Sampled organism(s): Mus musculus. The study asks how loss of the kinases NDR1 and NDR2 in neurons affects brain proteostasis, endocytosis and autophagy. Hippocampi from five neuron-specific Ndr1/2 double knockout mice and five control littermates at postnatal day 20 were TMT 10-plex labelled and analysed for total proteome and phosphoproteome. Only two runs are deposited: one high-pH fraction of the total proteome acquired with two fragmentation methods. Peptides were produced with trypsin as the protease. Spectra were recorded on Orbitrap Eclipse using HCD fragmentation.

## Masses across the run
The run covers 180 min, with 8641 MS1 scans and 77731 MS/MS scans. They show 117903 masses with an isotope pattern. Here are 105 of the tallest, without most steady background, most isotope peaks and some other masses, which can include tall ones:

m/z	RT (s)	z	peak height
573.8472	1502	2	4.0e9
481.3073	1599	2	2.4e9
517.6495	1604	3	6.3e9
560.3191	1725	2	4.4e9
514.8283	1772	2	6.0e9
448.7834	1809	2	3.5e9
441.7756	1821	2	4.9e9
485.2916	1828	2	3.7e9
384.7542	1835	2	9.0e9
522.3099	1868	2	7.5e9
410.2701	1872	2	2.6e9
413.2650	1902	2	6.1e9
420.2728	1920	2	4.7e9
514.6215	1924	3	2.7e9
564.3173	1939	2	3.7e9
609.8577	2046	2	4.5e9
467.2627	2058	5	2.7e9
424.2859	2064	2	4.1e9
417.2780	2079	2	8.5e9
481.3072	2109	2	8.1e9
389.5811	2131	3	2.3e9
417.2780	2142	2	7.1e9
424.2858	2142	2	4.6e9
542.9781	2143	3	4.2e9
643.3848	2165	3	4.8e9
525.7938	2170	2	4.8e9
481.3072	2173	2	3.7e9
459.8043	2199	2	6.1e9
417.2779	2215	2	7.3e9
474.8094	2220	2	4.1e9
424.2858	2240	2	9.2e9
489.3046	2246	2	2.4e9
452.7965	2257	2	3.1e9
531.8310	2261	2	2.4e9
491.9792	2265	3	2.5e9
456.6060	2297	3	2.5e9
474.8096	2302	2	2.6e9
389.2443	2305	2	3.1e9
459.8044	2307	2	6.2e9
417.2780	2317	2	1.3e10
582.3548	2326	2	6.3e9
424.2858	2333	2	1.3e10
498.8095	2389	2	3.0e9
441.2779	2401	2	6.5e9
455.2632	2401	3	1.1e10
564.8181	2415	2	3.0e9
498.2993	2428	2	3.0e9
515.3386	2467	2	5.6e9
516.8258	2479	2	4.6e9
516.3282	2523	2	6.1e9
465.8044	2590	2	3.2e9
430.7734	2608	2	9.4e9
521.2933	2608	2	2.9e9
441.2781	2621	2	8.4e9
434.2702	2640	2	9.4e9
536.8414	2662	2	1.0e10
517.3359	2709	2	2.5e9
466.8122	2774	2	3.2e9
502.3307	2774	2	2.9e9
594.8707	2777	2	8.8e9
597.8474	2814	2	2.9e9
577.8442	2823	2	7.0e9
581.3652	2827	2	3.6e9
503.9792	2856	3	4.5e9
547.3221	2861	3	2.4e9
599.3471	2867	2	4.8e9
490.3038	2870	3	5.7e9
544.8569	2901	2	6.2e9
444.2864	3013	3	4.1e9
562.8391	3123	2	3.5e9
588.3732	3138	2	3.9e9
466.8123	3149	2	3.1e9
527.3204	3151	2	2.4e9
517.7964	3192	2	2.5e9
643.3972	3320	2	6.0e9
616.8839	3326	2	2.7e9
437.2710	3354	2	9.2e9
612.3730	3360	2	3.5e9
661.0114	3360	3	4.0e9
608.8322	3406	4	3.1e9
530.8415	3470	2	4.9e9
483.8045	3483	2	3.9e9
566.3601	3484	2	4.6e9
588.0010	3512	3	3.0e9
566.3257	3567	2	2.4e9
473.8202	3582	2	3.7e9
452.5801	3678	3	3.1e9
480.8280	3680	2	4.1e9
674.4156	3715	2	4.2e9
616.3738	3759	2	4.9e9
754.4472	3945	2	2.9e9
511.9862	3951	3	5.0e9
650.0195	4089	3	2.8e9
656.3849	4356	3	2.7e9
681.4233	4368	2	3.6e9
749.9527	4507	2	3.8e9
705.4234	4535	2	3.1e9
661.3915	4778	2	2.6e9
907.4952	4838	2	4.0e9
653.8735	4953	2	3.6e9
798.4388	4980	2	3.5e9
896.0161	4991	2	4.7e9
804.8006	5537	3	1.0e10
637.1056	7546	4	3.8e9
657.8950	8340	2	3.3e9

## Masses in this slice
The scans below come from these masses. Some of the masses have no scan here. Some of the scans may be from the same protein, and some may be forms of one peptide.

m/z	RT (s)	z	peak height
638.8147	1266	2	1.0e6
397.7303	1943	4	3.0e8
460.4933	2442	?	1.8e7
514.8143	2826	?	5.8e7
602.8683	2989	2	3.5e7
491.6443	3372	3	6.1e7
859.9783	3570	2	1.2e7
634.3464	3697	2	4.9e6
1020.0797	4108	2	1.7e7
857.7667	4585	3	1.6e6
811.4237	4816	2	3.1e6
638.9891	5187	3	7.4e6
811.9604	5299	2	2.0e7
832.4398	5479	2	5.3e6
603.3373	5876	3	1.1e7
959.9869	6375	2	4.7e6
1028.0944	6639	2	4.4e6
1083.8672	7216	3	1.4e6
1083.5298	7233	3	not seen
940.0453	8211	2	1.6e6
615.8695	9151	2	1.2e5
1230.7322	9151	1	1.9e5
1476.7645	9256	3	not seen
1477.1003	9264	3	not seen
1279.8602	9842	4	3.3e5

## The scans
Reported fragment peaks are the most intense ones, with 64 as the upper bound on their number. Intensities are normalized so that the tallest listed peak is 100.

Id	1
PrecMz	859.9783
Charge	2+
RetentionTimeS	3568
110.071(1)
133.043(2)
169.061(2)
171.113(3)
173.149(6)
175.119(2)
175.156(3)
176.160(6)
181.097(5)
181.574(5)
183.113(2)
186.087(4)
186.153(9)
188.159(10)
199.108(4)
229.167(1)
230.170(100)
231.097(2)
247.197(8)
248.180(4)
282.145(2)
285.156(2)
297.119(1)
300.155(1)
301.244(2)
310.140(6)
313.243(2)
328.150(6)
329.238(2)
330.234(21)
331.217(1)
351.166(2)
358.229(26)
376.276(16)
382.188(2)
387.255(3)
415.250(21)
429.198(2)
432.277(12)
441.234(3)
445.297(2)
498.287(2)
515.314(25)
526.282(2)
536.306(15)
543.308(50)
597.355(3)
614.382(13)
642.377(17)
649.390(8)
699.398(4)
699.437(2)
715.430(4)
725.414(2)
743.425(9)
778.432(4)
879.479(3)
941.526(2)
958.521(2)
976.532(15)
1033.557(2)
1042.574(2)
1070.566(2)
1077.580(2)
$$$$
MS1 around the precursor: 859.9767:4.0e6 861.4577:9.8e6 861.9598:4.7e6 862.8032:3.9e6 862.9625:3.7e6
Leading candidate: (+229.16)-QGQVTPTELC(+57.02)K(+229.16)
P(correct): 0.99
Close rivals: nothing close
Source protein: Glutamyl-tRNA(Gln) amidotransferase subunit A, mitochondrial (Qrsl1, Q9CZN8)
Interpreted peaks:
133.043,Imm-C(cam)
171.113,internal TP-CO
181.097,internal TP-H2O
186.087,internal GQ
199.108,internal TP
230.170,whole tag
231.097,internal TE
282.145,internal TPT-H2O
285.156,internal GQV
300.155,internal TPT
310.140,internal PTE-H2O
328.150,internal PTE
330.234,a1
358.229,b1
376.276,y1
387.255,a2
415.250,b2
429.198,internal TPTE
441.234,internal PTEL
515.314,a3
526.282,b3-NH3
536.306,y2
543.308,b3
614.382,a4
642.377,b4
649.390,y3
715.430,a5
725.414,b5-H2O
743.425,b5
778.432,y4
879.479,y5
941.526,b7
958.521,y6-H2O
976.532,y6
1042.574,a8
1070.566,b8
1077.580,y7

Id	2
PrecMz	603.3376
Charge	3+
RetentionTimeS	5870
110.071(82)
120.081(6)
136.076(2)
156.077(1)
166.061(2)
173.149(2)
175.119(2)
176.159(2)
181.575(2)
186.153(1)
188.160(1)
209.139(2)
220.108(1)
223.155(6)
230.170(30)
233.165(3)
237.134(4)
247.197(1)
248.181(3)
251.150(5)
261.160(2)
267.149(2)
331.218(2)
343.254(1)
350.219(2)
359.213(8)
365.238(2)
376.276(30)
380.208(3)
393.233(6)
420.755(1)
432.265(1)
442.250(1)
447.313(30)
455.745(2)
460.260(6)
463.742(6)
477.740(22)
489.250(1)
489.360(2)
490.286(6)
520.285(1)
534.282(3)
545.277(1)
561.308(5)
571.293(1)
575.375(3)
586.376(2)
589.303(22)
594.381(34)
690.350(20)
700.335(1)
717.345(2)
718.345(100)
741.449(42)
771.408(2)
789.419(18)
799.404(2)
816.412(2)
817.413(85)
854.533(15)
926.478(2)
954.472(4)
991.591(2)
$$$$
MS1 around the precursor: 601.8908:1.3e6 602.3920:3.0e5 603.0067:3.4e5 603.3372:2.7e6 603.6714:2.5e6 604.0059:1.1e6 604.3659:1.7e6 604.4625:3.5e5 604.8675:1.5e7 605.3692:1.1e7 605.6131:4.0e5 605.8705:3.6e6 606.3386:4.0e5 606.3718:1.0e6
Leading candidate: (+229.16)-ETEEVHLFFAK(+229.16)
P(correct): 0.99
Close rivals: nothing close
Source protein: Rho guanine nucleotide exchange factor 9 (Arhgef9, Q3UTH8)
Interpreted peaks:
110.071,Imm-H
120.081,Imm-F
209.139,internal VH-CO
223.155,internal HL-CO
230.170,whole tag
233.165,internal LF-CO
237.134,internal VH
251.150,internal HL
261.160,internal LF
331.218,a1
350.219,internal VHL
359.213,b1
376.276,y1
432.265,a2
442.250,b2-H2O
447.313,y2
460.260,b2
477.740,b6++
534.282,b7++
561.308,a3
571.293,b3-H2O
589.303,b3
594.381,y3
690.350,a4
700.335,b4-H2O
718.345,b4
741.449,y4
789.419,a5
799.404,b5-H2O
817.413,b5
854.533,y5
926.478,a6
954.472,b6
991.591,y6

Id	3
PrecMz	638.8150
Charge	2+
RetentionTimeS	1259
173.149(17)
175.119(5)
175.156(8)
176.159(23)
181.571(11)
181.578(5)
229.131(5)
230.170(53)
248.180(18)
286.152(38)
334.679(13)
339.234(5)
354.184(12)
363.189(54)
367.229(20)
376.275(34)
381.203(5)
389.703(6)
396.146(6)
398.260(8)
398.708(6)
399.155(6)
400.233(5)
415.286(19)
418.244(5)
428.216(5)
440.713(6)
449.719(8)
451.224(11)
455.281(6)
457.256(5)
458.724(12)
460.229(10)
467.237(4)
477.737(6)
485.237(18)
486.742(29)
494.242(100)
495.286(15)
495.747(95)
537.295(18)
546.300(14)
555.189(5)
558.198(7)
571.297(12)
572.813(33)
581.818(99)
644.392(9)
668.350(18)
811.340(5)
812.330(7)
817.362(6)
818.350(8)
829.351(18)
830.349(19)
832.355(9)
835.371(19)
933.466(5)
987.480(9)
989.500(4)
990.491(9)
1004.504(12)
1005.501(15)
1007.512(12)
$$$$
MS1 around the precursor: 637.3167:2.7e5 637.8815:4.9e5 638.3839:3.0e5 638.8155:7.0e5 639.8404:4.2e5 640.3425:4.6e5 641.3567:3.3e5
Leading candidate: unassigned

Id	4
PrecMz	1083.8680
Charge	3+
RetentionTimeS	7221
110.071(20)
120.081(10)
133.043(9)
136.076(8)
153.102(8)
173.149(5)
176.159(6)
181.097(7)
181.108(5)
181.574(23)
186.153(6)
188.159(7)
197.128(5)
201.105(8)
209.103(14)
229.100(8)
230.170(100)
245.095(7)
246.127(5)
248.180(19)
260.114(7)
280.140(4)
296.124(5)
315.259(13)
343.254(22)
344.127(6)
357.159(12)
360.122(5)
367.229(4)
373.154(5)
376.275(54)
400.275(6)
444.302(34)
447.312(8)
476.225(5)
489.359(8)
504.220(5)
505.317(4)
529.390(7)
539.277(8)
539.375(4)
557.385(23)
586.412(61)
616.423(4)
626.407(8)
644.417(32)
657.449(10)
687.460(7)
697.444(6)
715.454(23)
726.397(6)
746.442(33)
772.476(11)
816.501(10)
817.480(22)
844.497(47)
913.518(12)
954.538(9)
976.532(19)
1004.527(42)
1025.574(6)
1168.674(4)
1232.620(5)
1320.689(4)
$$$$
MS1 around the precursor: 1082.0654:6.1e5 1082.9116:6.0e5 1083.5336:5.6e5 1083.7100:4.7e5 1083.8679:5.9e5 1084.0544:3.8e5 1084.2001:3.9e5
Leading candidate: (+229.16)-LTISAEC(+57.02)PMQLEDFPM(+15.99)DAHAC(+57.02)PLK(+229.16) isolated at M+1
P(correct): 0.90
Close rivals: nothing close
Source protein: Gamma-aminobutyric acid receptor subunit alpha-5 (Gabra5, Q8BHJ7)
Interpreted peaks:
110.071,Imm-H
120.081,Imm-F
133.043,Imm-C(cam)
181.108,internal AH-CO
201.105,internal PM-CO
209.103,internal AH
229.100,internal PM
230.170,whole tag
245.095,internal PM(+15.99)
280.140,internal AHA
315.259,a1
343.254,b1
357.159,internal PMQ
360.122,internal PM(+15.99)D
376.275,y1
444.302,b2
489.359,y2
529.390,a3
539.375,b3-H2O
557.385,b3
586.412,y3
616.423,a4
626.407,b4-H2O
644.417,b4
687.460,a5
697.444,b5-H2O
715.454,b5
746.442,y4
816.501,a6
817.480,y5
844.497,b6
954.538,y6
976.532,a7
1004.527,b7
1025.574,y7
1232.620,b9
1320.689,y10-CH4SO

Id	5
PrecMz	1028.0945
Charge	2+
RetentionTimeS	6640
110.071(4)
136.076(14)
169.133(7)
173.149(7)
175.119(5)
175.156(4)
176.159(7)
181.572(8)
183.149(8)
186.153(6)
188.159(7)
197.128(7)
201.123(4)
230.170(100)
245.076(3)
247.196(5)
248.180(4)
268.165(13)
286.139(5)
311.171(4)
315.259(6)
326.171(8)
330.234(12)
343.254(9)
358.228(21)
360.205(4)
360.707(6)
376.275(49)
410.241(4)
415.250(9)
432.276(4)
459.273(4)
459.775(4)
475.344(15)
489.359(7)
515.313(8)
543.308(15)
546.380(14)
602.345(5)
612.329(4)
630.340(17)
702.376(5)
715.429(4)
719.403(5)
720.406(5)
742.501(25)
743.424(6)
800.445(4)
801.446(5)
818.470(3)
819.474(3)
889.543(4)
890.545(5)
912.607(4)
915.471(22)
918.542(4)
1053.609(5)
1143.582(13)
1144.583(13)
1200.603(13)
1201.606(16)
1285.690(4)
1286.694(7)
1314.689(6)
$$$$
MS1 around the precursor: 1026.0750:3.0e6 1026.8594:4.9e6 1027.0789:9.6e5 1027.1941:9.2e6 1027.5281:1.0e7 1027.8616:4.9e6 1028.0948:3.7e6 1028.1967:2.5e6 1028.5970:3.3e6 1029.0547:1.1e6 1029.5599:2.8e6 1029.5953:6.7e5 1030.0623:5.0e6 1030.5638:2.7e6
Leading candidate: (+229.16)-QGQSLGDLDGIPVAVK(+229.16)
P(correct): 0.99
Close rivals: nothing close
Source protein: Glutamyl-tRNA(Gln) amidotransferase subunit A, mitochondrial (Qrsl1, Q9CZN8)
Interpreted peaks:
230.170,whole tag
268.165,internal GIP
286.139,internal LGD
330.234,a1
358.228,b1
376.275,y1
415.250,b2
475.344,y2
515.313,a3
543.308,b3
546.380,y3
602.345,a4
612.329,b4-H2O
630.340,b4
715.429,a5
742.501,y5
743.424,b5
800.445,b6
912.607,y7
915.471,b7
1143.582,b9
1144.583,b9 isotope
1200.603,b10
1201.606,b10 isotope

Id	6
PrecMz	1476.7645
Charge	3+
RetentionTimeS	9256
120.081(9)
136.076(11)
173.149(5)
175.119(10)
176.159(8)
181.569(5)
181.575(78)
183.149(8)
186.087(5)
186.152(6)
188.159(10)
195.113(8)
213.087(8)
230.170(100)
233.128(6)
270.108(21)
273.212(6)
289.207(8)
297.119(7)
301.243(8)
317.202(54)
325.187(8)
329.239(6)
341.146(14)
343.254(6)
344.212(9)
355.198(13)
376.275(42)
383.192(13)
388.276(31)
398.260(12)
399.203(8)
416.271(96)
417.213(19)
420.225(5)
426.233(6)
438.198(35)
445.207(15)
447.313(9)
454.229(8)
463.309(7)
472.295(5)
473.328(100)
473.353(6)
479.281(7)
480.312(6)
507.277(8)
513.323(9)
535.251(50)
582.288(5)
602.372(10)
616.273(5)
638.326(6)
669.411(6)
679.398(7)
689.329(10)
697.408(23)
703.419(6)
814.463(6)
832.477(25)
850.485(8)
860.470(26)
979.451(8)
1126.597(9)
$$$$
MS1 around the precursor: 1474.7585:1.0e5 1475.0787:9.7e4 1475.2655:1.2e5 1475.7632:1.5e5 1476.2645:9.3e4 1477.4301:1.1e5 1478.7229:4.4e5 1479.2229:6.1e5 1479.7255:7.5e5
Leading candidate: (+229.16)-SVPPSYPPPQDPLNQGQYLVPDGIAQSQVFEFTEPK(+229.16)
P(correct): 0.90
Close rivals: nothing close
Source protein: Rho guanine nucleotide exchange factor 9 (Arhgef9, Q3UTH8)
Interpreted peaks:
120.081,Imm-F
136.076,Imm-Y
186.087,internal QG
195.113,internal PP
213.087,internal DP
230.170,whole tag
270.108,internal PDG
289.207,a1
317.202,b1
325.187,internal PLN
341.146,internal PQD
376.275,y1
383.192,internal PDGI
388.276,a2
398.260,b2-H2O
416.271,b2
420.225,internal PPPQ
438.198,internal PPQD
445.207,internal PPSY
454.229,internal QDPL
473.328,y2
513.323,b3
535.251,internal PPPQD
582.288,internal PDGIAQ
602.372,y3
638.326,internal PLNQGQ
669.411,a5
679.398,b5-H2O
697.408,b5
703.419,y4
832.477,y5-H2O
850.485,y5
860.470,b6
1126.597,y7

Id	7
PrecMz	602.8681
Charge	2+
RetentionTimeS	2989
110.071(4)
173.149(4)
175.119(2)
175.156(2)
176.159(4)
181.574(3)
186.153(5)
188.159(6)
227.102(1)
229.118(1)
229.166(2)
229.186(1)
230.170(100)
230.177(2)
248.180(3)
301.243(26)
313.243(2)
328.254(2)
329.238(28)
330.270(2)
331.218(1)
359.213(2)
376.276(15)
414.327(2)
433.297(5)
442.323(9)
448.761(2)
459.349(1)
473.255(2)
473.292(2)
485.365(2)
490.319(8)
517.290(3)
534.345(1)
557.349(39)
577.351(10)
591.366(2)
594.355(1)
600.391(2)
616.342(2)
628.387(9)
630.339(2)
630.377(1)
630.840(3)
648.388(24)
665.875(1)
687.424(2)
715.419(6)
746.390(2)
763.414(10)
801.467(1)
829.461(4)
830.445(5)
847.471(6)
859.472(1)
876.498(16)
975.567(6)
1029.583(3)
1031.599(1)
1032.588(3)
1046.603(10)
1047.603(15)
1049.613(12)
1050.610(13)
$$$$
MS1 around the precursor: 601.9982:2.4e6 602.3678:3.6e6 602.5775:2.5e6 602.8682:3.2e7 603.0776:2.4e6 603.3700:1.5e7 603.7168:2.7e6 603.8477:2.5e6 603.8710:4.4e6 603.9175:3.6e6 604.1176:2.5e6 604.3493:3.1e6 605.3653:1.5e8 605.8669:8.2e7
Leading candidate: (+229.16)-VLDASNK(+229.16)
P(correct): 0.99
Close rivals: nothing close
Source protein: Rho guanine nucleotide exchange factor 9 (Arhgef9, Q3UTH8)
Interpreted peaks:
229.118,internal LD
230.170,whole tag
301.243,a1
329.238,b1
376.276,y1
414.327,a2
442.323,b2
473.292,y2-NH3
490.319,y2
557.349,b3
577.351,y3
594.355,precursor-NH3++
600.391,a4
628.387,b4
630.377,y4-H2O
648.388,y4
687.424,a5
715.419,b5
746.390,y5-NH3
763.414,y5
801.467,a6
829.461,b6
859.472,y6-NH3
876.498,y6

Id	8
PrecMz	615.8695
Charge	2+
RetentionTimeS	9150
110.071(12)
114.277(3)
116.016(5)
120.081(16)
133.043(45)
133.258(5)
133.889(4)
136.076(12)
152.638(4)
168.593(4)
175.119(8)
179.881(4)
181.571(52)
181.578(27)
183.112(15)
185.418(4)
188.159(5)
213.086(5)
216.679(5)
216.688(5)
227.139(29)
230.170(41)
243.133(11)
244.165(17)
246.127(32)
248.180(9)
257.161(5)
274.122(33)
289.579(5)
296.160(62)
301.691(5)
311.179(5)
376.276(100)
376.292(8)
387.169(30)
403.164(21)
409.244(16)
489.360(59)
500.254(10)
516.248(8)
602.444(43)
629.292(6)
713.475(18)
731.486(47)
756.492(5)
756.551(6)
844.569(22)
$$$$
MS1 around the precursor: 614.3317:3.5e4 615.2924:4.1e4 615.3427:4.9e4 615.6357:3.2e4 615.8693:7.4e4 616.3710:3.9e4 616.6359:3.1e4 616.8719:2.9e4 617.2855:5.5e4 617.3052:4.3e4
Leading candidate: (+42.01)-ALC(+57.02)LELLK(+229.16)
P(correct): 0.99
Close rivals: nothing close
Source protein: Isoform 3 of Disks large-associated protein 4 (Dlgap4, B1AZP2-3)
Interpreted peaks:
133.043,Imm-C(cam)
227.139,b2
230.170,whole tag
243.133,internal LE
246.127,internal LC(+57.02)-CO
274.122,internal LC(+57.02)
376.276,y1
387.169,b3
403.164,internal C(+57.02)LE
489.360,y2
500.254,b4
516.248,internal LC(+57.02)LE
602.444,y3
629.292,b5
713.475,y4-H2O
731.486,y4
844.569,y5

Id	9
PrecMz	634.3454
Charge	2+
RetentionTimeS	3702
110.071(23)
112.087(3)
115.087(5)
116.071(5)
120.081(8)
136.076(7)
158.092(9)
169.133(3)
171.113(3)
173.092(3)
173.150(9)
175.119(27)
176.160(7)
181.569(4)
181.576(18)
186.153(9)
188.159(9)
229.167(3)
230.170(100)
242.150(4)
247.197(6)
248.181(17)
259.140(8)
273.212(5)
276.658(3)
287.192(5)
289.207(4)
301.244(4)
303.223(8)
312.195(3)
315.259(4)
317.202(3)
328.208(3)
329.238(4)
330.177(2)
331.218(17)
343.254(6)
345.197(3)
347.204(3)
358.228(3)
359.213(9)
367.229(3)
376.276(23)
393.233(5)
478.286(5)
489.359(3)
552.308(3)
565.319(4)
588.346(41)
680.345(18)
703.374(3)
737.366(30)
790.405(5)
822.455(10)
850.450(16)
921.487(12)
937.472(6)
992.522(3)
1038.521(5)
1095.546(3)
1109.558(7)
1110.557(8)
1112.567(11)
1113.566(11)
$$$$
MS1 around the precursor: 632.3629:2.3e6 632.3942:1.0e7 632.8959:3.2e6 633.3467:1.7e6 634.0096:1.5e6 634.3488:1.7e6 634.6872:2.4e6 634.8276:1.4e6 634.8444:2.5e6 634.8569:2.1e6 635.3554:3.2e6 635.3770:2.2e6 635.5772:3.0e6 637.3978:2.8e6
Leading candidate: (+229.16)-TFSDGLAATR
P(correct): 0.99
Close rivals: nothing close
Source protein: Pleckstrin homology-like domain family B member 1 (Phldb1, Q6PDH0)
Interpreted peaks:
112.087,Imm-R-NH3
120.081,Imm-F
158.092,y1-NH3
175.119,y1
230.170,whole tag
242.150,internal GLA
259.140,y2-NH3
303.223,a1
330.177,y3-NH3
331.218,b1
347.204,y3
478.286,b2
565.319,b3
588.346,y6
680.345,b4
703.374,y7
737.366,b5
790.405,y8
822.455,a6
850.450,b6
921.487,b7
937.472,y9
992.522,b8

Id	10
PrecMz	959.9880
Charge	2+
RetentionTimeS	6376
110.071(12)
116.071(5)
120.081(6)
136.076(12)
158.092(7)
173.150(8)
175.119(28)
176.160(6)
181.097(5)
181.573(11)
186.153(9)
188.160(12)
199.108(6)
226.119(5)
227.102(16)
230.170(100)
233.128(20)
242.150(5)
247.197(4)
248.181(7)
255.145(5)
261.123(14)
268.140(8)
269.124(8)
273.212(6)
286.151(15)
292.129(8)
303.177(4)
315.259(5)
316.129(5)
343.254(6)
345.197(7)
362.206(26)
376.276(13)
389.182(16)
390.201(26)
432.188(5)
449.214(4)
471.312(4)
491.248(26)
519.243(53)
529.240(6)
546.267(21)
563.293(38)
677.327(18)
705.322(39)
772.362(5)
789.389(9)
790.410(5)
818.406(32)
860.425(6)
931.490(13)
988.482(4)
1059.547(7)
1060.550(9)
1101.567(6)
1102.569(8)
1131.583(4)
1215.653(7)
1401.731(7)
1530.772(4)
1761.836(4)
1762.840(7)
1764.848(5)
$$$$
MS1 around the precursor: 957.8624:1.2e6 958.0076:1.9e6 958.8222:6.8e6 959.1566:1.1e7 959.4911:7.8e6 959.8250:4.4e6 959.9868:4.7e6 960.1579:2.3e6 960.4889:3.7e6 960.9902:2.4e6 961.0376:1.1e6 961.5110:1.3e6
Leading candidate: (+229.16)-C(+57.02)EWLIQAPEPYQR
P(correct): 0.99
Close rivals: nothing close
Source protein: Neuropilin-1 (Nrp1, P97333)
Interpreted peaks:
136.076,Imm-Y
158.092,y1-NH3
175.119,y1
199.108,internal PE-CO
227.102,internal PE
230.170,whole tag
233.128,internal PY-CO
242.150,internal IQ
261.123,internal PY
286.151,y2-NH3
292.129,internal YQ
303.177,y2
316.129,internal EW
362.206,a1
389.182,internal PYQ
390.201,b1
449.214,y3-NH3
491.248,a2
519.243,b2
546.267,y4-NH3
563.293,y4
677.327,a3
705.322,b3
772.362,y6-NH3
789.389,y6
790.410,a4
818.406,b4
860.425,y7
931.490,b5
988.482,y8
1059.547,b6
1060.550,b6 isotope
1101.567,y9
1102.569,y9 isotope

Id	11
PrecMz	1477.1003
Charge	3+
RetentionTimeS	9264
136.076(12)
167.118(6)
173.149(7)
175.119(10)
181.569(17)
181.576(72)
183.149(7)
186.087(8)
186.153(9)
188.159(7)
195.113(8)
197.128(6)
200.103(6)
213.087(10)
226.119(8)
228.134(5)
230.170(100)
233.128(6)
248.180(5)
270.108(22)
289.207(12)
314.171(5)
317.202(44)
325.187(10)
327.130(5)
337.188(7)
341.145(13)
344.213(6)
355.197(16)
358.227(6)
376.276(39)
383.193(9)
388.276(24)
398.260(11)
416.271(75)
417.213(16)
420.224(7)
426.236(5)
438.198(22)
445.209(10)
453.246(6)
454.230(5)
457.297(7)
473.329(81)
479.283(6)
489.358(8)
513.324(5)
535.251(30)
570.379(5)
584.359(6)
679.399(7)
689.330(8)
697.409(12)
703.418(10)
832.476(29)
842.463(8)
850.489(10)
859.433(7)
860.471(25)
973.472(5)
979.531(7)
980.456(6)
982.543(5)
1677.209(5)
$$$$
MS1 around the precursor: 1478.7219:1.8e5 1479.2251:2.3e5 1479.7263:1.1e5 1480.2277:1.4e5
Leading candidate: (+229.16)-SVPPSYPPPQDPLNQGQYLVPDGIAQSQVFEFTEPK(+229.16) isolated at M+1
P(correct): 0.85
Close rivals: other (confidence 0.15)
Source protein: Rho guanine nucleotide exchange factor 9 (Arhgef9, Q3UTH8)
Interpreted peaks:
136.076,Imm-Y
167.118,internal PP-CO
186.087,internal QG
195.113,internal PP
197.128,internal VP
200.103,internal AQ
213.087,internal DP
226.119,internal PQ
228.134,internal LN
230.170,whole tag
270.108,internal PDG
289.207,a1
317.202,b1
325.187,internal PLN
341.145,internal PQD
376.276,y1
383.193,internal PDGI
388.276,a2
398.260,b2-H2O
416.271,b2
420.224,internal PPPQ
438.198,internal PPQD
445.209,internal PPSY
453.246,internal PLNQ
454.230,internal QDPL
473.329,y2
513.324,b3
535.251,internal PPPQD
584.359,y3-H2O
679.399,b5-H2O
697.409,b5
703.418,y4
832.476,y5-H2O
842.463,b6-H2O
850.489,y5
860.471,b6
979.531,y6

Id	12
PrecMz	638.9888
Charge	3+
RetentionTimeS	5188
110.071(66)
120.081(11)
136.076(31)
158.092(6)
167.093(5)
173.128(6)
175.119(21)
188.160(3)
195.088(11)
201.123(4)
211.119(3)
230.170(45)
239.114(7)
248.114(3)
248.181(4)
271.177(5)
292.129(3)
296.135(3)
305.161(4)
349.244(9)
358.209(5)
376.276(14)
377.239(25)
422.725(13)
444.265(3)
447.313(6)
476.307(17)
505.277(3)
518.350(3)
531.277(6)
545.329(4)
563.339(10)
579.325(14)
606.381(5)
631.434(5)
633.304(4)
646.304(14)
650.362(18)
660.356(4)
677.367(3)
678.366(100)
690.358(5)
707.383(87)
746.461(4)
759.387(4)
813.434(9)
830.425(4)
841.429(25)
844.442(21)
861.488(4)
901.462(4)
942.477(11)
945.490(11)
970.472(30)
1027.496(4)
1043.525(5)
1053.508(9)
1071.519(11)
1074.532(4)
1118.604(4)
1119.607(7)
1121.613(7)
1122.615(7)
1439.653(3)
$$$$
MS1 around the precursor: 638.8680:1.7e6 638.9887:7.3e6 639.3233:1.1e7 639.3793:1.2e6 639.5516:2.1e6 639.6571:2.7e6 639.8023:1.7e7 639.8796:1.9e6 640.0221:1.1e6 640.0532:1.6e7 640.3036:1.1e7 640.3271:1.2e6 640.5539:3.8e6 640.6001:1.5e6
Leading candidate: (+229.16)-FVSDYETHGAGFSIR
P(correct): 0.99
Close rivals: nothing close
Source protein: Neuropilin-1 (Nrp1, P97333)
Interpreted peaks:
110.071,Imm-H
120.081,Imm-F
136.076,Imm-Y
158.092,y1-NH3
167.093,internal HG-CO
173.128,internal SI-CO
175.119,y1
195.088,internal HG
201.123,internal SI
211.119,internal TH-CO
230.170,whole tag
239.114,internal TH
271.177,y2-NH3
292.129,internal GFS
296.135,internal THG
349.244,a1
358.209,y3-NH3
377.239,b1
422.725,y8++
476.307,b2
505.277,y4-NH3
545.329,b3-H2O
563.339,b3
579.325,y5
633.304,b9++
650.362,y6
660.356,b4-H2O
678.366,b4
690.358,y7-NH3
707.383,y7
813.434,a5
841.429,b5
844.442,y8
942.477,a6
945.490,y9
970.472,b6
1043.525,a7
1053.508,b7-H2O
1071.519,b7
1074.532,y10
1439.653,y13

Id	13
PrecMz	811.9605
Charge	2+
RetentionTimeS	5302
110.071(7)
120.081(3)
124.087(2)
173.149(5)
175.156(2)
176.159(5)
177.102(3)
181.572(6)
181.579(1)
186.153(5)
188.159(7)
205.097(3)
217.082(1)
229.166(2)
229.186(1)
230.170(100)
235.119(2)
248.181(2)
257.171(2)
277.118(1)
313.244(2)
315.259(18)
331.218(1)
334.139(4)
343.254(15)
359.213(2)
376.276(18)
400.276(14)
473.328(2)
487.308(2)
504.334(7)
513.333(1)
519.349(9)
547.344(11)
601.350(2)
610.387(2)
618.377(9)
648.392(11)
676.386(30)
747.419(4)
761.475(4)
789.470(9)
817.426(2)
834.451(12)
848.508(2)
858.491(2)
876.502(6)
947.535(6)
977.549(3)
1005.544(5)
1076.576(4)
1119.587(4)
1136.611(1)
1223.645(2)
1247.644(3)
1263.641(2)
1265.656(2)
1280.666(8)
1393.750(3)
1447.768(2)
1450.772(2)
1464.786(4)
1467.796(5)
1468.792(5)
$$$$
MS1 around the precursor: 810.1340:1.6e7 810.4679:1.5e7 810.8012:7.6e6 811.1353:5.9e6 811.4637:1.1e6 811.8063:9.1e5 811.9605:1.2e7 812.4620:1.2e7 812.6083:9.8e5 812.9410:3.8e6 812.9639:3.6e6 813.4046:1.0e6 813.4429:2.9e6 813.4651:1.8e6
Leading candidate: (+229.16)-IGFEISENQK(+229.16)
P(correct): 0.99
Close rivals: nothing close
Source protein: Rho guanine nucleotide exchange factor 9 (Arhgef9, Q3UTH8)
Interpreted peaks:
120.081,Imm-F
177.102,internal GF-CO
205.097,internal GF
217.082,internal SE
230.170,whole tag
277.118,internal FE
315.259,a1
334.139,internal GFE
343.254,b1
376.276,y1
400.276,b2
487.308,y2-NH3
504.334,y2
519.349,a3
547.344,b3
601.350,y3-NH3
618.377,y3
648.392,a4
676.386,b4
747.419,y4
761.475,a5
789.470,b5
817.426,y5-NH3
834.451,y5
848.508,a6
858.491,b6-H2O
876.502,b6
947.535,y6
977.549,a7
1005.544,b7
1076.576,y7
1119.587,b8
1223.645,y8
1247.644,b9
1263.641,y9-NH3
1280.666,y9

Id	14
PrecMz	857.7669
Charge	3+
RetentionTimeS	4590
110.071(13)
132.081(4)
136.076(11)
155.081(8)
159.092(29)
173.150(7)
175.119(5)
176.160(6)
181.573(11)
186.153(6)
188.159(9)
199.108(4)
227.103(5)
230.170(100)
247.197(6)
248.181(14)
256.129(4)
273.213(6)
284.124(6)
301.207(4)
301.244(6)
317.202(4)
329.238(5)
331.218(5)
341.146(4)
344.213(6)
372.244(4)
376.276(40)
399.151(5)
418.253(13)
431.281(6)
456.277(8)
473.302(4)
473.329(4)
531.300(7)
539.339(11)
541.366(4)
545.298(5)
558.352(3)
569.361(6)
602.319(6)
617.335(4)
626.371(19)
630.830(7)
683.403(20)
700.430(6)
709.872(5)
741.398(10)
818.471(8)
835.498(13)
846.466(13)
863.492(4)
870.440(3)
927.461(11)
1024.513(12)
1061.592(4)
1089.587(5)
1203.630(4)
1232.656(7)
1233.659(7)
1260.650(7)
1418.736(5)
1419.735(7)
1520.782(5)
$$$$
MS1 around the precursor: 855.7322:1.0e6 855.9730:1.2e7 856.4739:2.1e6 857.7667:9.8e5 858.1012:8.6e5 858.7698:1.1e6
Leading candidate: (+229.16)-SRLNYPENGWTPGEDSYK(+229.16)
P(correct): 0.99
Close rivals: nothing close
Source protein: Neuropilin-1 (Nrp1, P97333)
Interpreted peaks:
136.076,Imm-Y
155.081,internal PG
159.092,Imm-W
199.108,internal TP
227.103,internal PE
230.170,whole tag
256.129,internal TPG
284.124,internal PGE
317.202,b1
341.146,internal PEN
376.276,y1
399.151,internal PGED
456.277,b2-NH3
473.302,b2
539.339,y2
545.298,b7++
569.361,b3-NH3
602.319,b8++
626.371,y3
630.830,b9++
683.403,b4-NH3
700.430,b4
741.398,y4
835.498,a5
846.466,b5-NH3
863.492,b5
870.440,y5
927.461,y6
1024.513,y7
1061.592,a7
1089.587,b7
1203.630,b8
1232.656,a9
1233.659,a9 isotope
1260.650,b9

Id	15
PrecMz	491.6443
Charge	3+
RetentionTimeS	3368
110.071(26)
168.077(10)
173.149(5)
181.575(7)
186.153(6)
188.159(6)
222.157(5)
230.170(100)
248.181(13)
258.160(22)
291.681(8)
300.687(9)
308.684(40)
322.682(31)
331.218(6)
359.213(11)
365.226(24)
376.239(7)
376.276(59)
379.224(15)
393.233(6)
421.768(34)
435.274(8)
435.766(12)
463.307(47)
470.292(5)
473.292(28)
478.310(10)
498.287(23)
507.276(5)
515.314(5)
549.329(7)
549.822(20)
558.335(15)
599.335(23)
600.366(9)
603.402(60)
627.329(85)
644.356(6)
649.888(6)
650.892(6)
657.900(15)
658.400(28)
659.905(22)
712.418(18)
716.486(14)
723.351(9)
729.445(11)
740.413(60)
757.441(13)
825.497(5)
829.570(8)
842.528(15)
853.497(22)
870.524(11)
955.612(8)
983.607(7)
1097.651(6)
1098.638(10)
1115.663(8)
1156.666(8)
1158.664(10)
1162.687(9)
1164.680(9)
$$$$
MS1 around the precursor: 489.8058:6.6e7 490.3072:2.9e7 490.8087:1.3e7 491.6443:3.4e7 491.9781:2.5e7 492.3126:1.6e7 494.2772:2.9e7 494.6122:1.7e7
Leading candidate: (+229.16)-ERELILNK(+229.16)
P(correct): 0.99
Close rivals: nothing close
Source protein: Gamma-aminobutyric acid receptor subunit alpha-5 (Gabra5, Q8BHJ7)
Interpreted peaks:
230.170,whole tag
258.160,b2++
322.682,b3++
331.218,a1
359.213,b1
376.276,y1
379.224,b4++
435.766,b5++
473.292,y2-NH3
498.287,b2-NH3
515.314,b2
549.329,b7++
603.402,y3
627.329,b3-NH3
644.356,b3
716.486,y4
729.445,a4
740.413,b4-NH3
757.441,b4
829.570,y5
842.528,a5
853.497,b5-NH3
870.524,b5
955.612,a6
983.607,b6
1097.651,b7

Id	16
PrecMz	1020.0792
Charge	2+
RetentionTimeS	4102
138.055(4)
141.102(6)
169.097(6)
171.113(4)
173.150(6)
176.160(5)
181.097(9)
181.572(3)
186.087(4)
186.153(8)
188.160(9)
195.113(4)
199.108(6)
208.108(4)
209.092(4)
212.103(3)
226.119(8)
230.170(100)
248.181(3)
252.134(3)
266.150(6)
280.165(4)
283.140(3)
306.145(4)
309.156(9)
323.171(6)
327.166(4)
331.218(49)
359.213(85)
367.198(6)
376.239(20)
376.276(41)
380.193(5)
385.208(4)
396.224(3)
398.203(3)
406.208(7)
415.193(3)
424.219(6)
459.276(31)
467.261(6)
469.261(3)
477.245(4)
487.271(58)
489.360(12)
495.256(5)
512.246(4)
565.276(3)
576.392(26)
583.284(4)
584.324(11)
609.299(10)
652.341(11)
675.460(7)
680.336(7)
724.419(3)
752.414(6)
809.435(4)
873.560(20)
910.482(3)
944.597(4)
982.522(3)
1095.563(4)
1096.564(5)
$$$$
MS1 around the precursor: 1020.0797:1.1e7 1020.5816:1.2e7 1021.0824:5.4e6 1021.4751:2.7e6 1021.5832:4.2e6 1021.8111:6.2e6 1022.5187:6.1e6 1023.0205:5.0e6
Leading candidate: (+229.16)-EQPPAGTANAPTVSIK(+229.16)
P(correct): 0.99
Close rivals: nothing close
Source protein: Gamma-aminobutyric acid receptor subunit alpha-5 (Gabra5, Q8BHJ7)
Interpreted peaks:
141.102,internal PA-CO
169.097,internal PA
171.113,internal PT-CO
181.097,internal PT-H2O
186.087,internal AN
195.113,internal PP
199.108,internal PT
226.119,internal QP
230.170,whole tag
266.150,internal PPA
283.140,internal NAP
323.171,internal QPP
327.166,internal PAGT
331.218,a1
359.213,b1
376.276,y1
385.208,internal PTVS
398.203,internal PAGTA
424.219,internal PPAGT
459.276,a2
469.261,b2-H2O
487.271,b2
489.360,y2
495.256,internal PPAGTA
512.246,internal PAGTAN
576.392,y3
584.324,b3
675.460,y4
724.419,a5
752.414,b5
809.435,b6
873.560,y6
910.482,b7
944.597,y7
1095.563,b9
1096.564,b9 isotope

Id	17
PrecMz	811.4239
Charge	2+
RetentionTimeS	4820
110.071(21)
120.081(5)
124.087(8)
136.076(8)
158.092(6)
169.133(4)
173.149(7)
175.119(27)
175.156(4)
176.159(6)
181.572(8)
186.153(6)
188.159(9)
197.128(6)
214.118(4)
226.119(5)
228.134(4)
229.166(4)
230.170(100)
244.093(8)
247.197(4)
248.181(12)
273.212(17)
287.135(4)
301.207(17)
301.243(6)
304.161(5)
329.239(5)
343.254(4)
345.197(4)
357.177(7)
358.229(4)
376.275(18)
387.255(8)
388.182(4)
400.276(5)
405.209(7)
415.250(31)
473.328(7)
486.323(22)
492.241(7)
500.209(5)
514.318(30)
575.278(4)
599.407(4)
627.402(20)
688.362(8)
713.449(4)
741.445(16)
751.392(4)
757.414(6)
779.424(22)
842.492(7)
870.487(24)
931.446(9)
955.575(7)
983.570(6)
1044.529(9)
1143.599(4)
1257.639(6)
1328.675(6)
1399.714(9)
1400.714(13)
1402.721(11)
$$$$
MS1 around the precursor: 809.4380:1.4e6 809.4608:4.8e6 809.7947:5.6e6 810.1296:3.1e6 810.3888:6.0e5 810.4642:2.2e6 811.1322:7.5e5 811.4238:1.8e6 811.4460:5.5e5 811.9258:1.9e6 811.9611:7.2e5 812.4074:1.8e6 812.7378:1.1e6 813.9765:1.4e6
Leading candidate: (+229.16)-ANVINEIM(+15.99)STER
P(correct): 0.99
Close rivals: nothing close
Source protein: Rho guanine nucleotide exchange factor 9 (Arhgef9, Q3UTH8)
Interpreted peaks:
158.092,y1-NH3
175.119,y1
230.170,whole tag
273.212,a1
287.135,y2-NH3
301.207,b1
304.161,y2
357.177,internal INE
387.255,a2
388.182,y3-NH3
405.209,y3
415.250,b2
486.323,a3
492.241,y4
514.318,b3
575.278,y5-CH4SO
599.407,a4
627.402,b4
688.362,y6-CH4SO
713.449,a5
741.445,b5
779.424,precursor-CH4SO++
842.492,a6
870.487,b6
931.446,y8-CH4SO
955.575,a7
983.570,b7
1044.529,y9-CH4SO
1143.599,y10-CH4SO
1257.639,y11-CH4SO

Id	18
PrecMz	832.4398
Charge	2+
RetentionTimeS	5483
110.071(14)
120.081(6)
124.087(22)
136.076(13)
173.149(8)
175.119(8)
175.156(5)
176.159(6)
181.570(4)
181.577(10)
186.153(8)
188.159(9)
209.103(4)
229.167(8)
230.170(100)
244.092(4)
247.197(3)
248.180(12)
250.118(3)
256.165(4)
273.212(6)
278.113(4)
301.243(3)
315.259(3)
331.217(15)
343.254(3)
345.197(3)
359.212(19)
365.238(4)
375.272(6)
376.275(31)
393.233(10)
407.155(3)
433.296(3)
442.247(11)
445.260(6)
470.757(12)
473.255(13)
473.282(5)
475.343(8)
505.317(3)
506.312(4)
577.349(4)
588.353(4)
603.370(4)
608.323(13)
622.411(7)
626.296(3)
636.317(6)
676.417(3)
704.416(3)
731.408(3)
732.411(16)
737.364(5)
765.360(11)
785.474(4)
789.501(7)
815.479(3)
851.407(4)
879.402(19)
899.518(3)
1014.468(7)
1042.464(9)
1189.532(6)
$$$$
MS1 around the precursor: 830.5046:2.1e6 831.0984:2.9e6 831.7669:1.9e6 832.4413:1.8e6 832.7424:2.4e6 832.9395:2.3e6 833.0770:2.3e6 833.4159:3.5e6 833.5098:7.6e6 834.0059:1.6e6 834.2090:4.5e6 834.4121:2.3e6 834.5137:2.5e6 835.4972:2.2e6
Leading candidate: (+229.16)-ENYENYFVK(+229.16)
P(correct): 0.99
Close rivals: nothing close
Source protein: Glutamyl-tRNA(Gln) amidotransferase subunit A, mitochondrial (Qrsl1, Q9CZN8)
Interpreted peaks:
120.081,Imm-F
136.076,Imm-Y
230.170,whole tag
331.217,a1
359.212,b1
376.275,y1
407.155,internal NYE
445.260,a2
473.255,b2
475.343,y2
608.323,a3
622.411,y3
636.317,b3
737.364,a4
765.360,b4
785.474,y4
851.407,a5
879.402,b5
899.518,y5
1014.468,a6
1042.464,b6
1189.532,b7

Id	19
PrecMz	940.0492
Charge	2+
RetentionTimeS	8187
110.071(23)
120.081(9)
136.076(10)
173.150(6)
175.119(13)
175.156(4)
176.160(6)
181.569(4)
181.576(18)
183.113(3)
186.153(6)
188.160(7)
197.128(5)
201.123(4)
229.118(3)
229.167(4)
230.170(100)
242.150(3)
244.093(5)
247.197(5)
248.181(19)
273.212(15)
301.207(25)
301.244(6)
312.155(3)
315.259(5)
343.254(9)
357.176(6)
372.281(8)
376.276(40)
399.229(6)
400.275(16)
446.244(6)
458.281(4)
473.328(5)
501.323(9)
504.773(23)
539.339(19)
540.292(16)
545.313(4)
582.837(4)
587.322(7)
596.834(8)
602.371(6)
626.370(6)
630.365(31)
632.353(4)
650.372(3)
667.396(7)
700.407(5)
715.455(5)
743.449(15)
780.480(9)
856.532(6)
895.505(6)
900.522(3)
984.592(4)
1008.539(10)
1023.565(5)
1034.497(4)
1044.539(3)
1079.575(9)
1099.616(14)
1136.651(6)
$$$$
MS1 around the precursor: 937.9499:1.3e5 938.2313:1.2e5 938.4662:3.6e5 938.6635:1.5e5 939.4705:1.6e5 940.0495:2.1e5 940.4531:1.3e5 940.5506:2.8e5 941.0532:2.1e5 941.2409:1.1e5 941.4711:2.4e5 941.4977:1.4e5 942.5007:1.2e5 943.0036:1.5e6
Leading candidate: (+229.16)-AVTEILQDIQYK(+229.16)
P(correct): 0.99
Close rivals: nothing close
Source protein: Carbonic anhydrase-related protein (Ca8, P28651)
Interpreted peaks:
136.076,Imm-Y
230.170,whole tag
273.212,a1
301.207,b1
357.176,internal LQD
372.281,a2
376.276,y1
400.275,b2
473.328,a3
501.323,b3
539.339,y2
602.371,a4
630.365,b4
650.372,y3-NH3
667.396,y3
715.455,a5
743.449,b5
780.480,y4
856.532,b6
895.505,y5
984.592,b7
1023.565,y6
1099.616,b8
1136.651,y7

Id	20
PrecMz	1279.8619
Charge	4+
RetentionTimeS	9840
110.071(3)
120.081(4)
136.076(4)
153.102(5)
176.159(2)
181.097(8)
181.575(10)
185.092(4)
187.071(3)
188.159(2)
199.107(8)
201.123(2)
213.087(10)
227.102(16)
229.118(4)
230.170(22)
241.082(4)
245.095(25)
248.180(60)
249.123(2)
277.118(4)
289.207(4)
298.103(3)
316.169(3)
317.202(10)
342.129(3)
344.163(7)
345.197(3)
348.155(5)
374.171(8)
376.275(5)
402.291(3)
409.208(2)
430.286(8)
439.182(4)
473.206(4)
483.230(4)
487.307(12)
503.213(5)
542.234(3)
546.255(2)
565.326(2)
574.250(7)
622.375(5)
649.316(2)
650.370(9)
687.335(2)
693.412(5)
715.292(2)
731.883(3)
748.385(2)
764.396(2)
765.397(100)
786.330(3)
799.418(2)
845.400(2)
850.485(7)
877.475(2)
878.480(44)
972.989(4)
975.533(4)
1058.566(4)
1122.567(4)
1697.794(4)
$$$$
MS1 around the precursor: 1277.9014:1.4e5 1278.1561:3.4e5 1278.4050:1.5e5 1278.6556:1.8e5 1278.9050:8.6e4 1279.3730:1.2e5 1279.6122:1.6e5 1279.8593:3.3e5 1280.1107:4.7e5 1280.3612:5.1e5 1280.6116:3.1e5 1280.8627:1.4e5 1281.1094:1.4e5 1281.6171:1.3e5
Leading candidate: unidentified

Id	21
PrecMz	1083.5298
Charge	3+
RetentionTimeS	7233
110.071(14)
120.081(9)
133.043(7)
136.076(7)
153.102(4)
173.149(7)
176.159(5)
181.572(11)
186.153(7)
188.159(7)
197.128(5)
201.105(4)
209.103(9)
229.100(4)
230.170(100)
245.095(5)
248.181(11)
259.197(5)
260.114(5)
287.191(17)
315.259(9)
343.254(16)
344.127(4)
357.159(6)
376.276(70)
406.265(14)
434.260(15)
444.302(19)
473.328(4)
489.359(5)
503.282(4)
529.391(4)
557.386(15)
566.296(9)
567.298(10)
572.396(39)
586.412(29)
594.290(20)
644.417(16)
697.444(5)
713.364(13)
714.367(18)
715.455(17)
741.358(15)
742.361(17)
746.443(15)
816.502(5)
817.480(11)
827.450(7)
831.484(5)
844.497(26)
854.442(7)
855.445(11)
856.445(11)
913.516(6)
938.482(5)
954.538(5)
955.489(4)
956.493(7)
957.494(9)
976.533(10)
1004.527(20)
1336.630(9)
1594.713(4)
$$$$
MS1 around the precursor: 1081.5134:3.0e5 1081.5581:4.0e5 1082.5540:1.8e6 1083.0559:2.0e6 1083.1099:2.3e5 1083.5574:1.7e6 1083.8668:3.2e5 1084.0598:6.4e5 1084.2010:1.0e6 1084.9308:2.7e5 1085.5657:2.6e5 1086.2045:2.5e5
Leading candidate: (+229.16)-LTISAEC(+57.02)PMQLEDFPM(+15.99)DAHAC(+57.02)PLK(+229.16)
P(correct): 0.65
Close rivals: (+229.16)-LTISAEC(+57.02)PM(+15.99)QLEDFPMDAHAC(+57.02)PLK(+229.16) (confidence 0.30)
Too few site-determining ions to place the modification firmly.
Source protein: Gamma-aminobutyric acid receptor subunit alpha-5 (Gabra5, Q8BHJ7)
Interpreted peaks, assuming the first:
110.071,Imm-H
120.081,Imm-F
133.043,Imm-C(cam)
230.170,whole tag
315.259,a1
343.254,b1
357.159,internal PMQ
376.276,y1
444.302,b2
489.359,y2
529.391,a3
557.386,b3
586.412,y3
644.417,b4
697.444,b5-H2O
715.455,b5
746.443,y4
816.502,a6
817.480,y5
844.497,b6
954.538,y6
976.533,a7
1004.527,b7
Probable co-eluting peptide: (+229.16)-GFC(+57.02)FITYTDEEPVK(+229.16) (2+), giving b2 434.260, y3 572.396, b3 594.290, b4 741.358, b5 854.442, b6 955.489

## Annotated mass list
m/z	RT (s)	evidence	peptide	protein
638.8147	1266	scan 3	unknown	-
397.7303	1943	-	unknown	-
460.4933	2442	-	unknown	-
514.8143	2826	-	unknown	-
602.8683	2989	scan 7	(+229.16)-VLDASNK(+229.16)	Arhgef9
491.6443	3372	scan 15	(+229.16)-ERELILNK(+229.16)	Gabra5
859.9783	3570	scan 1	(+229.16)-QGQVTPTELC(+57.02)K(+229.16)	Qrsl1
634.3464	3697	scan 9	(+229.16)-TFSDGLAATR	Phldb1
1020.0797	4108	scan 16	(+229.16)-EQPPAGTANAPTVSIK(+229.16)	Gabra5
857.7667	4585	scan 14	(+229.16)-SRLNYPENGWTPGEDSYK(+229.16)	Nrp1
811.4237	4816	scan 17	(+229.16)-ANVINEIM(+15.99)STER	Arhgef9
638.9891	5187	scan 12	(+229.16)-FVSDYETHGAGFSIR	Nrp1
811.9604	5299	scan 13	(+229.16)-IGFEISENQK(+229.16)	Arhgef9
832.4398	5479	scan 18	(+229.16)-ENYENYFVK(+229.16)	Qrsl1
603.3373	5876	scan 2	(+229.16)-ETEEVHLFFAK(+229.16)	Arhgef9
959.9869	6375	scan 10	(+229.16)-C(+57.02)EWLIQAPEPYQR	Nrp1
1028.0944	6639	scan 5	(+229.16)-QGQSLGDLDGIPVAVK(+229.16)	Qrsl1
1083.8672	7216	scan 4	(+229.16)-LTISAEC(+57.02)PMQLEDFPM(+15.99)DAHAC(+57.02)PLK(+229.16) isolated at M+1	Gabra5
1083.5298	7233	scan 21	(+229.16)-LTISAEC(+57.02)PMQLEDFPM(+15.99)DAHAC(+57.02)PLK(+229.16) (site uncertain)	Gabra5
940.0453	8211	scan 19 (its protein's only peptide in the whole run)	(+229.16)-AVTEILQDIQYK(+229.16)	Ca8 (rests on one peptide)
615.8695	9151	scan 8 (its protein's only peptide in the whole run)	(+42.01)-ALC(+57.02)LELLK(+229.16)	Dlgap4 (rests on one peptide)
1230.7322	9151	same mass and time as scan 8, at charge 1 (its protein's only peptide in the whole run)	(+42.01)-ALC(+57.02)LELLK(+229.16)	Dlgap4 (rests on one peptide)
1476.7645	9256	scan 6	(+229.16)-SVPPSYPPPQDPLNQGQYLVPDGIAQSQVFEFTEPK(+229.16)	Arhgef9
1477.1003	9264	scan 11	(+229.16)-SVPPSYPPPQDPLNQGQYLVPDGIAQSQVFEFTEPK(+229.16) isolated at M+1	Arhgef9
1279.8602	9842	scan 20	unknown	-

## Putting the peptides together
- Scans 1, 5 and 18: 3 peptides of Glutamyl-tRNA(Gln) amidotransferase subunit A, mitochondrial (Qrsl1, Q9CZN8). These scans cover residues 15-25, 61-76 and 383-391 of its 525 residues.
- Scans 2, 6, 7, 11, 13 and 17: 5 peptides of Rho guanine nucleotide exchange factor 9 (Arhgef9, Q3UTH8). These scans cover residues 37-43, 105-116, 398-408, 433-442 and 463-498 of its 516 residues.
- Scans 4, 15, 16 and 21: 3 peptides of Gamma-aminobutyric acid receptor subunit alpha-5 (Gabra5, Q8BHJ7). These scans cover residues 167-190, 366-373 and 392-407 of its 463 residues.
- Scans 10, 12 and 14: 3 peptides of Neuropilin-1 (Nrp1, P97333). These scans cover residues 54-66, 123-137 and 306-323 of its 923 residues.